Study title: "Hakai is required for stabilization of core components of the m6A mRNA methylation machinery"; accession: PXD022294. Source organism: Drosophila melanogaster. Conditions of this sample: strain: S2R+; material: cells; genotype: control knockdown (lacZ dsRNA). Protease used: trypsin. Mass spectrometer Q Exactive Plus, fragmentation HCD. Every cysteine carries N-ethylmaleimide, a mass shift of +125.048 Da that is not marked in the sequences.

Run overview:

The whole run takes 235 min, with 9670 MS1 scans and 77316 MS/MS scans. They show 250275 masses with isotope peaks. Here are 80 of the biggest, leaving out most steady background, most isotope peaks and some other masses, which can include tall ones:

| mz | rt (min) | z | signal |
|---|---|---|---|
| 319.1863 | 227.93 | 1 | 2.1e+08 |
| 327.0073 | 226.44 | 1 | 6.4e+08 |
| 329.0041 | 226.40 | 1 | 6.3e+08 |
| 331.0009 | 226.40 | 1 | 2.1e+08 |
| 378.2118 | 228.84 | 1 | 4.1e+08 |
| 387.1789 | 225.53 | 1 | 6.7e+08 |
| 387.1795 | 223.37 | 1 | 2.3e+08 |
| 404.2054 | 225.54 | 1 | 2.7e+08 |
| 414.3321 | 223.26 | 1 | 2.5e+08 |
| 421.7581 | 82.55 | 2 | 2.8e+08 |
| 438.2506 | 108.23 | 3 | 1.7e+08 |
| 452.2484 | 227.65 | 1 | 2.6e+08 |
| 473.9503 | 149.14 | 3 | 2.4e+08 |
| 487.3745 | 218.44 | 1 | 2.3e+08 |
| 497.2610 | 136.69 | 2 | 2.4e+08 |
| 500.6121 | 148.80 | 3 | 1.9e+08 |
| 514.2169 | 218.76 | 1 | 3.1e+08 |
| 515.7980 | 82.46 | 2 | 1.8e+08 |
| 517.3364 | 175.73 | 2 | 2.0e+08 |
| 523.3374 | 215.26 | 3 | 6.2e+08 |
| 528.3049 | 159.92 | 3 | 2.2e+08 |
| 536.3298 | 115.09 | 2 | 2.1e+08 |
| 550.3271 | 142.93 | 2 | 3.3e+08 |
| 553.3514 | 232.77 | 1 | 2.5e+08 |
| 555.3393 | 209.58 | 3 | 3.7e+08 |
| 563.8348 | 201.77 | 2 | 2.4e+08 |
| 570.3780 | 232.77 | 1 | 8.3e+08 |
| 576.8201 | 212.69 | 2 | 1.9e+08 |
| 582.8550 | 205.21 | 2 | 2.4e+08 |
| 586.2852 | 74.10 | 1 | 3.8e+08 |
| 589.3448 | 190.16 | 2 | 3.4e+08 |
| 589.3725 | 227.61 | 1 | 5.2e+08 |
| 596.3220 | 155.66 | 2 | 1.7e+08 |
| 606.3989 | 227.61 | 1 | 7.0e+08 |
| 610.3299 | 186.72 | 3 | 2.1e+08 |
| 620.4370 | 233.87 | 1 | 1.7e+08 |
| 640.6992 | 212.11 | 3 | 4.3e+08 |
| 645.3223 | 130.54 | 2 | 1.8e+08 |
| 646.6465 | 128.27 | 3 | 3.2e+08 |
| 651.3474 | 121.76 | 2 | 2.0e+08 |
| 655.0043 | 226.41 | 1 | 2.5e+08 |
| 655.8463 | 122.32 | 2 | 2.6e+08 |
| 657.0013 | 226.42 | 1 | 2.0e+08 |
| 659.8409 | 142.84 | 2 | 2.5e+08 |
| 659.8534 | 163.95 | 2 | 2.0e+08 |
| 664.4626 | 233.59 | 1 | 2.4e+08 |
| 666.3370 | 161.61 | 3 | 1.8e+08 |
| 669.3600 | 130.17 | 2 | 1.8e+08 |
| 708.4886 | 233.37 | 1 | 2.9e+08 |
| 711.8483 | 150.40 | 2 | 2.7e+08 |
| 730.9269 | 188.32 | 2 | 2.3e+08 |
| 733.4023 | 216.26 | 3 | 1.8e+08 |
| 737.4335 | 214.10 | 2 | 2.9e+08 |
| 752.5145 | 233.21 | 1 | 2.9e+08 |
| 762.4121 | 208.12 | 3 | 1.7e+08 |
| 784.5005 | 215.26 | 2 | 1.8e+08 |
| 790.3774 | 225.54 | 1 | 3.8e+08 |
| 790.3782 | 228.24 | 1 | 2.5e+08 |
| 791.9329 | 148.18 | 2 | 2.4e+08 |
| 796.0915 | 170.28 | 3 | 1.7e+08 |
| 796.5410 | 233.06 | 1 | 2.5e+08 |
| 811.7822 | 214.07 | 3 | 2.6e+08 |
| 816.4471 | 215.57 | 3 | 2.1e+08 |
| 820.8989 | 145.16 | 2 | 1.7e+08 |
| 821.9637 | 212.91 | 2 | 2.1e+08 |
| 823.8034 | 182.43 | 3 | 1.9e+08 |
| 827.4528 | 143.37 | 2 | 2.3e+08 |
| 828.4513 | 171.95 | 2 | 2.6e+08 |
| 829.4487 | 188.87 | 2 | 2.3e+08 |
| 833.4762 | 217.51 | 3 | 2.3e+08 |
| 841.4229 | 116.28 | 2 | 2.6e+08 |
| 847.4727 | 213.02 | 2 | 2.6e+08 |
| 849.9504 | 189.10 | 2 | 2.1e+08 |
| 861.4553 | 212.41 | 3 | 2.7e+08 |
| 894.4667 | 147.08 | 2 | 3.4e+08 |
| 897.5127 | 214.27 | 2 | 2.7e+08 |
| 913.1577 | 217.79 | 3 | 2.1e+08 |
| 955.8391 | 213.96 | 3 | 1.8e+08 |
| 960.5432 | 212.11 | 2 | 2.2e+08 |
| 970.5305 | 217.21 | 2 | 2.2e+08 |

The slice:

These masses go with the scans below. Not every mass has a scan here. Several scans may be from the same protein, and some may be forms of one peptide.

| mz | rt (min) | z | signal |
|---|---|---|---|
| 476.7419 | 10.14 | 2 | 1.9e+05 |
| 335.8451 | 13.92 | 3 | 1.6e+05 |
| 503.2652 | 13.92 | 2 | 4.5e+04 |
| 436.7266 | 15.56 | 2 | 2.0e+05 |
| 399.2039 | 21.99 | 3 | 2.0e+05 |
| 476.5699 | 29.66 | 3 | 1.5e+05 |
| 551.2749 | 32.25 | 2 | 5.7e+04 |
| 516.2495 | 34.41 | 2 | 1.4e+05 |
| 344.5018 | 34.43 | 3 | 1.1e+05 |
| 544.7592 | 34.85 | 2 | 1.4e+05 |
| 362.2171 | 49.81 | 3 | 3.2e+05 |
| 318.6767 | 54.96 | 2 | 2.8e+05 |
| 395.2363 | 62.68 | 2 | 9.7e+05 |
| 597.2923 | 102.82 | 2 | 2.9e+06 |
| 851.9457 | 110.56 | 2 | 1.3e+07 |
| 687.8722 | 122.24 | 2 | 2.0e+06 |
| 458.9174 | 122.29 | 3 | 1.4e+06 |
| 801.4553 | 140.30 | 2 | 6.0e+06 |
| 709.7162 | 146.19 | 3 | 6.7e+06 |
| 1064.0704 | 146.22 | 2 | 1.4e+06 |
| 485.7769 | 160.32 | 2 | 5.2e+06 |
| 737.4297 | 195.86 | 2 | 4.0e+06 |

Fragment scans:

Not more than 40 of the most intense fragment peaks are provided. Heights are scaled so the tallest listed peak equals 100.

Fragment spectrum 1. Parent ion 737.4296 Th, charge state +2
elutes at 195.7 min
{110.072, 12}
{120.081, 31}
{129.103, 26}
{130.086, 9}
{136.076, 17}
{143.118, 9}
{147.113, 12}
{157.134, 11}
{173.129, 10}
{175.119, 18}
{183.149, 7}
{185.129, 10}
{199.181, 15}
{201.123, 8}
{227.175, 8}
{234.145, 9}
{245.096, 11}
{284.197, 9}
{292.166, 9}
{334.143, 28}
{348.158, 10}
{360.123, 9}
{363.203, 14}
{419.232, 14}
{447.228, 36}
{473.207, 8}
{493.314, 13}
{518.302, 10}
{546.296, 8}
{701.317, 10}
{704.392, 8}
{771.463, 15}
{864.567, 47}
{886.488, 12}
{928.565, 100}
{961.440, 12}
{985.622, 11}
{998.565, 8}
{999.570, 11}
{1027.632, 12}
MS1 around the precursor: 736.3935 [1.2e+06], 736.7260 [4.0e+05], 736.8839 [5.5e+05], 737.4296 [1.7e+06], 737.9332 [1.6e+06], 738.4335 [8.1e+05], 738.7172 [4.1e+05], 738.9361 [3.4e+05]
Peaks accounted for:
175.119 → y(1) +R
928.565 → y(8)
1027.632 → y(9) +V
334.143 → b(3) +VSM(+15.99)
447.228 → b(4) +I
546.296 → b(5) +V
864.567 → y(8)-CH4SO
419.232 → a(4)
518.302 → a(5)
348.158 → internal-SM(+15.99)I
Best match: VSM(+15.99)IVPIVM(+15.99)LAIR (probable, 90%)
From: AP-3 complex subunit beta (rb-RA, A0A0C5K8A6)

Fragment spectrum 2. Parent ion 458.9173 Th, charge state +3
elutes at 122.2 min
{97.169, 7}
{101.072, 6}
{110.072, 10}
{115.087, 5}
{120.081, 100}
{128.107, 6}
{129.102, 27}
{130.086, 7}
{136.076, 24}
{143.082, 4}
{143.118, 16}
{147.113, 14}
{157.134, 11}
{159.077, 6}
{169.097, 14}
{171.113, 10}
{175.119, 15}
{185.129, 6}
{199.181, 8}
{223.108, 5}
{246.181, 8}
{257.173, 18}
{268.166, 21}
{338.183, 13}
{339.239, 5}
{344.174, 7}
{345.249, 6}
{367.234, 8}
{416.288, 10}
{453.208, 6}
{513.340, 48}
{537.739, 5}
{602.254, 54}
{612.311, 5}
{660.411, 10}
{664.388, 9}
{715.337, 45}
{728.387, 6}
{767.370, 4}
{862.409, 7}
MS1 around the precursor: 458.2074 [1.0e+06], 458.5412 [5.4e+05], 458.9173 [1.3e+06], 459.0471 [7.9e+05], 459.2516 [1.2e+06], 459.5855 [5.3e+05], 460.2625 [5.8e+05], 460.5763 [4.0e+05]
Peaks accounted for:
147.113 → y(1) +K
246.181 → y(2) +V
345.249 → y(3) +V
416.288 → y(4) +A
513.340 → y(5) +P
257.173 → y(5)^2+
660.411 → y(6) +F
602.254 → b(6)
715.337 → b(7) +L
862.409 → b(8) +F
129.102 → y(1)-H2O
130.086 → y(1)-NH3
143.118 → internal-AV-CO
159.077 → internal-AS
169.097 → internal-PA
171.113 → internal-AV
268.166 → internal-PAV
367.234 → internal-PAVV
120.081 → immonium F
Best match: GRDASDLFPAVVK (secure, 99%)
From: AP-3 complex subunit beta (rb-RA, A0A0C5K8A6)

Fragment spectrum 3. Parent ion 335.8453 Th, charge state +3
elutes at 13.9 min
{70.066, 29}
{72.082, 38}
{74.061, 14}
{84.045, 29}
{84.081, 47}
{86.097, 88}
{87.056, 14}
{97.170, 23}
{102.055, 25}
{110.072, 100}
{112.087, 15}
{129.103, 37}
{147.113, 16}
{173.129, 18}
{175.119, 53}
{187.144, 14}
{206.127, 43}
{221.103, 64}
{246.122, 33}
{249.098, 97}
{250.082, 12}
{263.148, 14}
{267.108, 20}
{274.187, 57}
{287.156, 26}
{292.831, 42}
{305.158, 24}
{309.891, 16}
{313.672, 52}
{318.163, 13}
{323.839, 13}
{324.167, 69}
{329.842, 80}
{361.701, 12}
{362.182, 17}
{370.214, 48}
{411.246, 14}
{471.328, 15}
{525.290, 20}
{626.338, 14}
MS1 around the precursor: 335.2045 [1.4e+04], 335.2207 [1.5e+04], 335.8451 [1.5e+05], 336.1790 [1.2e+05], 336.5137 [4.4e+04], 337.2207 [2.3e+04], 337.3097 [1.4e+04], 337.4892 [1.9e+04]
Peaks accounted for:
175.119 → y(1) +R
274.187 → y(2) +V
411.246 → y(3) +H
206.127 → y(3)^2+
525.290 → y(4) +N
263.148 → y(4)^2+
626.338 → y(5) +T
313.672 → y(5)^2+
370.214 → y(6)^2+ +L
292.831 → y(7)^3+ +H
267.108 → b(2) +EH
305.158 → y(5)-NH3^2+
361.701 → y(6)-NH3^2+
249.098 → b(2)-H2O
362.182 → b(3)-H2O
102.055 → a(1)
329.842 → precursor-H2O^3+
72.082 → immonium V
74.061 → immonium T
84.045 → immonium E-H2O
86.097 → immonium L/I
87.056 → immonium N
110.072 → immonium H
112.087 → immonium R-NH3
Best match: EHLTNHVR (secure, 99%)
From: CROL ALPHA (crol, O61360)

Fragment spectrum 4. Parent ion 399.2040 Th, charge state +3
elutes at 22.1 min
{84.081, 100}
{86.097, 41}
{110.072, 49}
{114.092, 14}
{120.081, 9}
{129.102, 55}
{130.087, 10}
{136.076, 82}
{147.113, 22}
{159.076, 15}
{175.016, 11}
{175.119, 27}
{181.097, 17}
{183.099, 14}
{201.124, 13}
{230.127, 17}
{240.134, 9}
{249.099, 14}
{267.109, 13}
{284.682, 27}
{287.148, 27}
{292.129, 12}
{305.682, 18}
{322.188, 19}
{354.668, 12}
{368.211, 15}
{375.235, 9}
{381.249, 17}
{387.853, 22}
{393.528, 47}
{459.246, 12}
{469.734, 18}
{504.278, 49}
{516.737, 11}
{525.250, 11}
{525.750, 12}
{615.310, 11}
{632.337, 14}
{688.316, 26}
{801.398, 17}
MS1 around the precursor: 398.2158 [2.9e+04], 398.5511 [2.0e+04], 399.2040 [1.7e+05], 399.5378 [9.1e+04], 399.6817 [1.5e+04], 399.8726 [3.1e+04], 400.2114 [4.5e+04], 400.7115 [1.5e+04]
Peaks accounted for:
175.119 → y(1) +R
322.188 → y(2) +F
459.246 → y(3) +H
230.127 → y(3)^2+
287.148 → y(4)^2+ +N
688.316 → y(5) +D
801.398 → y(6) +L
469.734 → y(7)^2+ +H
525.250 → y(8)-H2O^2+
240.134 → b(2)-H2O
393.528 → precursor-NH3^3+
84.081 → immonium K-NH3
86.097 → immonium L/I
110.072 → immonium H
120.081 → immonium F
525.750 → y(8)-H2O^2+ 13C
Best match: KEHLDNHFR (secure, 99%)
From: CROL ALPHA (crol, O61360)

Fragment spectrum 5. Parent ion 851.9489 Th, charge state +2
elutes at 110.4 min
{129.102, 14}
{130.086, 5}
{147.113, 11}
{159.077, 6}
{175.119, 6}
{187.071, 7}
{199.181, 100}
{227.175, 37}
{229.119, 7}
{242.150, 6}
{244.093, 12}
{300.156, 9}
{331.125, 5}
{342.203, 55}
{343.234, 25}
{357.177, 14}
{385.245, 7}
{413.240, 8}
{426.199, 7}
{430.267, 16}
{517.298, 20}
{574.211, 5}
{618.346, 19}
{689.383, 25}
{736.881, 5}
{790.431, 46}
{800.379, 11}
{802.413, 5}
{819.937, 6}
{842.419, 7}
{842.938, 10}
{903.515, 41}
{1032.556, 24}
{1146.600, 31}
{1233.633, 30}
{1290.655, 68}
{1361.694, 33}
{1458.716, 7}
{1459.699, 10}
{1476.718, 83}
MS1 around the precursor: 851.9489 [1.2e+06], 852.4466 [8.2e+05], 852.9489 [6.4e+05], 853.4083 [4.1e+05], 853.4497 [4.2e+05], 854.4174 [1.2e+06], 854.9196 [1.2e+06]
Peaks accounted for:
147.113 → y(1) +K
343.234 → y(3) +PV
430.267 → y(4) +S
517.298 → y(5) +S
618.346 → y(6) +T
689.383 → y(7) +A
790.431 → y(8) +T
903.515 → y(9) +L
1032.556 → y(10) +E
1146.600 → y(11) +N
1233.633 → y(12) +S
1290.655 → y(13) +G
1361.694 → y(14) +A
1476.718 → y(15) +D
227.175 → b(2) +LI
342.203 → b(3) +D
413.240 → b(4) +A
800.379 → b(8)
129.102 → y(1)-H2O
130.086 → y(1)-NH3
1458.716 → y(15)-H2O
1459.699 → y(15)-NH3
199.181 → a(2)
385.245 → a(4)
842.938 → precursor-H2O^2+
159.077 → internal-DA-CO
187.071 → internal-DA
229.119 → internal-ID
244.093 → internal-NE
300.156 → internal-IDA
331.125 → internal-SNE
357.177 → internal-NEL
Best match: LIDAGSNELTATSSPVK (secure, 98%)
From: a variant or close relative of AP-3 complex subunit beta (rb-RA, A0A0C5K8A6)

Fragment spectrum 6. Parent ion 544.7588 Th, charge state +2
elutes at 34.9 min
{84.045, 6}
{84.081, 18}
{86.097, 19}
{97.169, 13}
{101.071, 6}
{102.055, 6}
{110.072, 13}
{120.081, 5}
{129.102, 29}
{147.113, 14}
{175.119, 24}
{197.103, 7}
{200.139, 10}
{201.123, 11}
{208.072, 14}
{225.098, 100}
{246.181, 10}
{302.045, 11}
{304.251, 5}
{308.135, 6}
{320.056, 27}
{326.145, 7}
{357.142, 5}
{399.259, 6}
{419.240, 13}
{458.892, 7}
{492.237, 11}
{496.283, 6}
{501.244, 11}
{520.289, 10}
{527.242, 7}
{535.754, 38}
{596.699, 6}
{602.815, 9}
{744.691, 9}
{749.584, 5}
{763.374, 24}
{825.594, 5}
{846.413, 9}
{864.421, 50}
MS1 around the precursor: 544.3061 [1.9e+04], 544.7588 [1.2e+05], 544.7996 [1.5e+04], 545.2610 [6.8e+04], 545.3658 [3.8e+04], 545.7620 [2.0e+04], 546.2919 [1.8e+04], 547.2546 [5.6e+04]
Peaks accounted for:
175.119 → y(1) +R
419.240 → y(3) +PF
520.289 → y(4) +T
763.374 → y(6) +NE
864.421 → y(7) +T
501.244 → y(8)^2+ +H
225.098 → b(2) +SH
326.145 → b(3) +T
846.413 → y(7)-H2O
492.237 → y(8)-H2O^2+
308.135 → b(3)-H2O
197.103 → a(2)
535.754 → precursor-H2O^2+
84.045 → immonium E-H2O
102.055 → immonium E
110.072 → immonium H
120.081 → immonium F
Best match: SHTNETPFR (secure, 99%)
From: CROL ALPHA (crol, O61360)

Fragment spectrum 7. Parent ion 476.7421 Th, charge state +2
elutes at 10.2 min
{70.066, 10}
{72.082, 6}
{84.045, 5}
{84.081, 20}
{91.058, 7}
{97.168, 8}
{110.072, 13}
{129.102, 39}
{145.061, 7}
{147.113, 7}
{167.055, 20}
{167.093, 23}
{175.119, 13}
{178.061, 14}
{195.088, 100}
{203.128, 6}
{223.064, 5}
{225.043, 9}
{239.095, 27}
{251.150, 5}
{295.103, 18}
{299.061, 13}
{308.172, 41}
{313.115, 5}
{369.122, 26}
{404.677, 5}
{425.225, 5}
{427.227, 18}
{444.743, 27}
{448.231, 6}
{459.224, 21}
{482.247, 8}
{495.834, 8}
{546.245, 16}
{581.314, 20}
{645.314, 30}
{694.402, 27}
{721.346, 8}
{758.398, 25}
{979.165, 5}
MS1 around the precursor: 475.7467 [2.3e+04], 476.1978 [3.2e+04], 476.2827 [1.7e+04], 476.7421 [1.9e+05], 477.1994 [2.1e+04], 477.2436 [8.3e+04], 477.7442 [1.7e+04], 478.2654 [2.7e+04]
Peaks accounted for:
175.119 → y(1) +R
546.245 → y(4) +SHM(+15.99)
645.314 → y(5) +V
758.398 → y(6) +L
448.231 → y(7)^2+ +H
195.088 → b(2) +GH
308.172 → b(3) +L
482.247 → y(4)-CH4SO
581.314 → y(5)-CH4SO
694.402 → y(6)-CH4SO
167.093 → a(2)
444.743 → precursor-CH4SO^2+
251.150 → internal-HL
72.082 → immonium V
110.072 → immonium H
Best match: GHLVSHM(+15.99)R (secure, 99%)
From: CROL ALPHA (crol, O61360)

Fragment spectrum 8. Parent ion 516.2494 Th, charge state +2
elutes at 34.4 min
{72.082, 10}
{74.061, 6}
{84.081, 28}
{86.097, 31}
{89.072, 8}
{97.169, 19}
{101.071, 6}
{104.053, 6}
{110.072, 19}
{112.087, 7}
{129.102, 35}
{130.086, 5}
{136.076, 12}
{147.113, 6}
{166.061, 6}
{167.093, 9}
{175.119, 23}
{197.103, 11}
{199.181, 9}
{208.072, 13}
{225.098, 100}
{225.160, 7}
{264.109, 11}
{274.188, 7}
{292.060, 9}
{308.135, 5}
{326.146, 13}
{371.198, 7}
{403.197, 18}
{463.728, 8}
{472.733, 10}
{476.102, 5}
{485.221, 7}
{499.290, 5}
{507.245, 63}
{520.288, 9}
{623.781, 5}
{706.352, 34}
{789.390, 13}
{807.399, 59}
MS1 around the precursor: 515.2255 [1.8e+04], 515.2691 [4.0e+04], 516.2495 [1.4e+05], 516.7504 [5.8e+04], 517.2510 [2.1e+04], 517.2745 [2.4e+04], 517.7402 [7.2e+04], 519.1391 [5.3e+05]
Peaks accounted for:
175.119 → y(1) +R
520.288 → y(4) +TPF
706.352 → y(6) +GE
807.399 → y(7) +T
472.733 → y(8)^2+ +H
225.098 → b(2) +SH
326.146 → b(3) +T
789.390 → y(7)-H2O
463.728 → y(8)-H2O^2+
308.135 → b(3)-H2O
197.103 → a(2)
507.245 → precursor-H2O^2+
74.061 → immonium T
110.072 → immonium H
112.087 → immonium R-NH3
Best match: SHTGETPFR (probable, 90%)
From: CROL ALPHA (crol, O61360)

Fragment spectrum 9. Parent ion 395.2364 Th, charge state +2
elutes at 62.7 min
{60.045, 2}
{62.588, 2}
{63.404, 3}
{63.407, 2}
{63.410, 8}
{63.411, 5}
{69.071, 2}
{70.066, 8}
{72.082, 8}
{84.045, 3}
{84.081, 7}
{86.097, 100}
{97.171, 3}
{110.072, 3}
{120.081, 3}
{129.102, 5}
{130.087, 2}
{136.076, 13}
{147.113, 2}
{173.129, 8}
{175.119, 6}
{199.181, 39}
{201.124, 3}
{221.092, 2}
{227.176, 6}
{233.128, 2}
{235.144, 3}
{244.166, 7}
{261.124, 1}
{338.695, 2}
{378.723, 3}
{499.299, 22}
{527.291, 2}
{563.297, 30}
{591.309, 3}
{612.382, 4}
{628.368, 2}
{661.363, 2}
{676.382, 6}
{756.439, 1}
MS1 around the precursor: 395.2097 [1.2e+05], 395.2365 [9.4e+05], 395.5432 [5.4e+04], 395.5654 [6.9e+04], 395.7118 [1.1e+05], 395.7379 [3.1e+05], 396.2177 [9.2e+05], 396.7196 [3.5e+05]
Peaks accounted for: no ion series assigned
Best match: none found

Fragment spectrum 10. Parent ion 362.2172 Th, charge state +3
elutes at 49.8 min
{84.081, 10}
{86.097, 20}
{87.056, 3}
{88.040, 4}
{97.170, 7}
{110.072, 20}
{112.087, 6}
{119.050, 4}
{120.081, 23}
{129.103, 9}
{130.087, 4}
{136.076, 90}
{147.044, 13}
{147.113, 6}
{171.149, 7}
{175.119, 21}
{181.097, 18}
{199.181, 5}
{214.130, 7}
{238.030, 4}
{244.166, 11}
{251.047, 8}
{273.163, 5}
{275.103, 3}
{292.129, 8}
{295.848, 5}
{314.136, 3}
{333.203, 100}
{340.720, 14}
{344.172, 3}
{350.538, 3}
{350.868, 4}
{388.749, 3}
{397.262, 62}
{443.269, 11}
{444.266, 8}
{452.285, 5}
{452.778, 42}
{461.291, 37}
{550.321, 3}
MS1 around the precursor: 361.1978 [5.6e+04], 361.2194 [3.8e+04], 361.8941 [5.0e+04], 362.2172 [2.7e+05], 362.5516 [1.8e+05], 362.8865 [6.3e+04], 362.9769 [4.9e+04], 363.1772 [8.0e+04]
Peaks accounted for:
175.119 → y(1) +R
340.720 → y(5)^2+
397.262 → y(6)^2+ +L
461.291 → y(7)^2+ +Q
292.129 → b(2) +YQ
550.321 → y(4)-NH3
388.749 → y(6)-NH3^2+
452.778 → y(7)-NH3^2+
275.103 → b(2)-NH3
86.097 → immonium L/I
110.072 → immonium H
112.087 → immonium R-NH3
136.076 → immonium Y
Best match: YQLIVHRR (secure, 98%)
From: CROL ALPHA (crol, O61360)

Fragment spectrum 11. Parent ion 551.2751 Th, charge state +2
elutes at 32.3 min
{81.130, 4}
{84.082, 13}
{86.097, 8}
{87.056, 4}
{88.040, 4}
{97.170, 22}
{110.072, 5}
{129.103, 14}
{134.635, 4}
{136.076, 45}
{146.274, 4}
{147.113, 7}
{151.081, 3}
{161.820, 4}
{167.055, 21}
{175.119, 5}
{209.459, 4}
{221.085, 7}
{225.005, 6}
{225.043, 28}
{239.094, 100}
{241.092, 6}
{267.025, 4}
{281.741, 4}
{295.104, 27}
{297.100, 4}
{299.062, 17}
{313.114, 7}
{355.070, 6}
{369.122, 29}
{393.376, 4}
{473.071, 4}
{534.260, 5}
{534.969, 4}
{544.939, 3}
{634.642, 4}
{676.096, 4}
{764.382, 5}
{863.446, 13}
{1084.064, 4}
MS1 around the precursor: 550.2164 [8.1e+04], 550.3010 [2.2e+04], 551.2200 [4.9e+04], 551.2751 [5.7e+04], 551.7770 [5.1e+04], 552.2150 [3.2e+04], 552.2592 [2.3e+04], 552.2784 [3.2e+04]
Peaks accounted for: no ion series assigned
Best match: no reliable match

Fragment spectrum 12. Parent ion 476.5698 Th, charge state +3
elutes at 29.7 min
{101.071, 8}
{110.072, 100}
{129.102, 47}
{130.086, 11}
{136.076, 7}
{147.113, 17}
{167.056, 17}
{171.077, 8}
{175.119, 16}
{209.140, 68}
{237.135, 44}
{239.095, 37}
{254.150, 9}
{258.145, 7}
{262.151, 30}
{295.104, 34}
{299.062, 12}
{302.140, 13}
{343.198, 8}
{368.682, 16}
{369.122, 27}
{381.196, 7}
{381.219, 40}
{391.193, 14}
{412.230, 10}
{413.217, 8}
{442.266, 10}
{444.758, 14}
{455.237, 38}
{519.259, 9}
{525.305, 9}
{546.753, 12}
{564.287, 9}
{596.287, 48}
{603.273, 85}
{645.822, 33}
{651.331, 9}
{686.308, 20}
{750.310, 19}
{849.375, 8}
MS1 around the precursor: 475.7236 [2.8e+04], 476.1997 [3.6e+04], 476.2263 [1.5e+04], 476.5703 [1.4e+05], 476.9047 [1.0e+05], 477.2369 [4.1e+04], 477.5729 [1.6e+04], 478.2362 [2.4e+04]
Peaks accounted for:
175.119 → y(1) +R
262.151 → y(2) +S
391.193 → y(3) +E
603.273 → y(5) +PD
302.140 → y(5)^2+
750.310 → y(6) +M(+15.99)
849.375 → y(7) +V
546.753 → y(9)^2+ +DK
596.287 → y(10)^2+ +V
645.822 → y(11)^2+ +V
237.135 → b(2) +HV
413.217 → b(7)^2+
519.259 → b(9)^2+ +PD
686.308 → y(6)-CH4SO
564.287 → y(10)-CH4SO^2+
209.140 → a(2)
455.237 → precursor-CH4SO^3+
343.198 → internal-VDK
442.266 → internal-VVDK
110.072 → immonium H
Best match: HVVDKVM(+15.99)PDESR (secure, 99%)
From: FI07217p (Dmel\CG16787, Q9W1F2)

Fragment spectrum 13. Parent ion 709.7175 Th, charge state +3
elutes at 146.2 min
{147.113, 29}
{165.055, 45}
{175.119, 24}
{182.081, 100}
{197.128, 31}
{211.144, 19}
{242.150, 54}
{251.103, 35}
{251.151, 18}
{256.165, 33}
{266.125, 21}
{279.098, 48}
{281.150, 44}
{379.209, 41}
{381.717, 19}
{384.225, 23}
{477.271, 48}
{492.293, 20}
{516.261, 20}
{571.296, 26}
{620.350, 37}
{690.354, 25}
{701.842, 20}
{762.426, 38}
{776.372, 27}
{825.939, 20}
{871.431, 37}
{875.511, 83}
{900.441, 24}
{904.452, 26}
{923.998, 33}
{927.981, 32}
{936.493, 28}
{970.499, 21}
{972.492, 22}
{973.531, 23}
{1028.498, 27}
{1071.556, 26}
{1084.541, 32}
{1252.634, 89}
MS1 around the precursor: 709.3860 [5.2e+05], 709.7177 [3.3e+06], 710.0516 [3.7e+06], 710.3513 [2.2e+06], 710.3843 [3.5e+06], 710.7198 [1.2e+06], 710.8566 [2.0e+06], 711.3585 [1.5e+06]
Peaks accounted for:
182.081 → y(1) +Y
281.150 → y(2) +V
477.271 → y(4) +PV
871.431 → y(7) +EQH
970.499 → y(8) +V
1084.541 → y(9) +N
1252.634 → y(11) +PA
936.493 → y(16)^2+
256.165 → b(3) +AAI
384.225 → b(4) +Q
762.426 → b(7) +LQH
381.717 → b(7)^2+
875.511 → b(8) +L
825.939 → b(15)^2+
923.998 → b(17)^2+ +PV
973.531 → b(18)^2+ +V
927.981 → y(16)-NH3^2+
620.350 → b(12)-NH3^2+
197.128 → internal-PV
211.144 → internal-LP
242.150 → internal-IQ
251.151 → internal-HL
266.125 → internal-QH
379.209 → internal-LQH
492.293 → internal-LQHL
Best match: AAIQLQHLPANVEQHPVVY (secure, 99%)
From: CROL ALPHA (crol, O61360)

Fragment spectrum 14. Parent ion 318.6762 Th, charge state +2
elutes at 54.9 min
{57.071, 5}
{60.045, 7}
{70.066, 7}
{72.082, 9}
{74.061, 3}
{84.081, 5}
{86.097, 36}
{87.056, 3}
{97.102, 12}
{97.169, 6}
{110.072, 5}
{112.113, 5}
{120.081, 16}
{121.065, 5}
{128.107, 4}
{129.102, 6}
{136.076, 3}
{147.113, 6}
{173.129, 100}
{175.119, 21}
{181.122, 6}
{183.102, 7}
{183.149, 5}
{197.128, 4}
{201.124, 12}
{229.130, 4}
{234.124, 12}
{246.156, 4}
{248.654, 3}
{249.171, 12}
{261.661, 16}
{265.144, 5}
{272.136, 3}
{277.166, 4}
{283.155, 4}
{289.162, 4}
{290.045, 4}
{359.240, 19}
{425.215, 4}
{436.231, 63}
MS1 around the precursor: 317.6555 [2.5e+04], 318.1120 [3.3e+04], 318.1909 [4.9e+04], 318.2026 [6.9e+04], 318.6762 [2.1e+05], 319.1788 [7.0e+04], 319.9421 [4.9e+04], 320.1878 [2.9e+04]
Peaks accounted for: no ion series assigned
Best match: not identified

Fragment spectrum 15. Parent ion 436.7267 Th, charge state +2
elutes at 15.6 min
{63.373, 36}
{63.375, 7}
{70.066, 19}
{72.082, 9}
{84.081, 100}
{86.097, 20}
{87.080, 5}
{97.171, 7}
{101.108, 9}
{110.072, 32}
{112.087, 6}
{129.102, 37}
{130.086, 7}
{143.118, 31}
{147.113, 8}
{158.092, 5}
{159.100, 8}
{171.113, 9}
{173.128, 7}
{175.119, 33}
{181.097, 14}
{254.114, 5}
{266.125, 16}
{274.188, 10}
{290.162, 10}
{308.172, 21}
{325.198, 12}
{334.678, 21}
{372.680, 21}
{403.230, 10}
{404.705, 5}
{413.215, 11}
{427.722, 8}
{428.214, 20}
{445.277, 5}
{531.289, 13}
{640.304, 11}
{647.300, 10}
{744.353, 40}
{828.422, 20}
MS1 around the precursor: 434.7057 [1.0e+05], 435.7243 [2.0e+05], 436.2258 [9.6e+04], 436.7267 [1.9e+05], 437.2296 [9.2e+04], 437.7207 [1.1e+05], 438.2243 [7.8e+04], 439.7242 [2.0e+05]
Peaks accounted for:
175.119 → y(1) +R
403.230 → y(3) +LD
647.300 → y(5) +ED
744.353 → y(6) +P
372.680 → y(6)^2+
158.092 → y(1)-NH3
101.108 → a(1)
427.722 → precursor-H2O^2+
428.214 → precursor-NH3^2+
70.066 → immonium P
84.081 → immonium K-NH3
86.097 → immonium L/I
112.087 → immonium R-NH3
Best match: KPEDLDR (secure, 99%)
From: FI07217p (Dmel\CG16787, Q9W1F2)

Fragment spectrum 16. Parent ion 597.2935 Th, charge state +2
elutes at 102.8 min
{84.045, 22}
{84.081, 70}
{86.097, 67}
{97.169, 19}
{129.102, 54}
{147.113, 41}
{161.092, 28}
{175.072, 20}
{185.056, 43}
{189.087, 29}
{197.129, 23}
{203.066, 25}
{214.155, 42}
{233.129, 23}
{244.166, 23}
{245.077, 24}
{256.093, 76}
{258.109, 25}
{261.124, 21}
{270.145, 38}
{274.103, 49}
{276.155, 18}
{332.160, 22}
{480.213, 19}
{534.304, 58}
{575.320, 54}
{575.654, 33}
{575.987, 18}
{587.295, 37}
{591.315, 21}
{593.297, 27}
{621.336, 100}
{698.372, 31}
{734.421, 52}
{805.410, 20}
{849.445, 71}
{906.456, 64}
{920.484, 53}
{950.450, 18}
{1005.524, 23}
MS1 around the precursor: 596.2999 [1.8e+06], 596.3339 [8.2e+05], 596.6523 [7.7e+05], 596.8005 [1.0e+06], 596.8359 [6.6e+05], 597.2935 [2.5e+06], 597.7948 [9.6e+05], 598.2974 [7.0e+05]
Peaks accounted for:
534.304 → y(4)
621.336 → y(5) +S
734.421 → y(6) +L
849.445 → y(7) +D
920.484 → y(8) +A
203.066 → b(2) +DS
274.103 → b(3) +A
185.056 → b(2)-H2O
256.093 → b(3)-H2O
175.072 → a(2)
233.129 → internal-PY-CO
258.109 → internal-AAD
261.124 → internal-PY
86.097 → immonium L/I
Best match: DSAADLSPYVR (secure, 99%)
From: AP-3 complex subunit beta (rb-RA, A0A0C5K8A6)

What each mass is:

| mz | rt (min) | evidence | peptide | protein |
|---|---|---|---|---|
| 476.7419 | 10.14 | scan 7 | GHLVSHM(+15.99)R | crol |
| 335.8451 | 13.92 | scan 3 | EHLTNHVR | crol |
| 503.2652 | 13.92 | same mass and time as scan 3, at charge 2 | EHLTNHVR | crol |
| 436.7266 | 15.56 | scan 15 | KPEDLDR | FI07217p (Q9W1F2) |
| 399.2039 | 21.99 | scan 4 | KEHLDNHFR | crol |
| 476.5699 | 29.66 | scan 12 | HVVDKVM(+15.99)PDESR | FI07217p (Q9W1F2) |
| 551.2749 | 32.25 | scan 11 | no label | - |
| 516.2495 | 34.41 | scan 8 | SHTGETPFR | crol |
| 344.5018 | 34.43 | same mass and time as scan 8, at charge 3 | SHTGETPFR | crol |
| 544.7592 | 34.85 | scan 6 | SHTNETPFR | crol |
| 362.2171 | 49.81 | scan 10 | YQLIVHRR | crol |
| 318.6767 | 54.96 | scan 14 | no label | - |
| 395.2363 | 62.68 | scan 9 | no label | - |
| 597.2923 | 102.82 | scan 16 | DSAADLSPYVR | rb-RA |
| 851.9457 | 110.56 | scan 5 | LIDAGSNELTATSSPVK | a variant or close relative of rb-RA |
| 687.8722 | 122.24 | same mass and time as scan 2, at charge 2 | GRDASDLFPAVVK | rb-RA |
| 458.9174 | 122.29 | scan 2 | GRDASDLFPAVVK | rb-RA |
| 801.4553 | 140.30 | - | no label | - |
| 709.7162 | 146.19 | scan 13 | AAIQLQHLPANVEQHPVVY | crol |
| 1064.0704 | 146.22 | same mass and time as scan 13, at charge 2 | AAIQLQHLPANVEQHPVVY | crol |
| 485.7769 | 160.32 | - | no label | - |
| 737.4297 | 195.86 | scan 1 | VSM(+15.99)IVPIVM(+15.99)LAIR | rb-RA |

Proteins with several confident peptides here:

- Scans 1, 2, 5 and 16: 4 peptides of AP-3 complex subunit beta (rb-RA, A0A0C5K8A6) or of its close relatives.
- Scans 3, 4, 6, 7, 8, 10 and 13: 7 peptides of CROL ALPHA (crol, O61360). These scans cover residues 234-241, 317-334, 410-418, 542-549, 687-694 and 944-962 of its 962 residues.
- Scans 12 and 15: 2 peptides of FI07217p (Dmel\CG16787, Q9W1F2). These scans cover residues 78-84 and 215-226 of its 253 residues.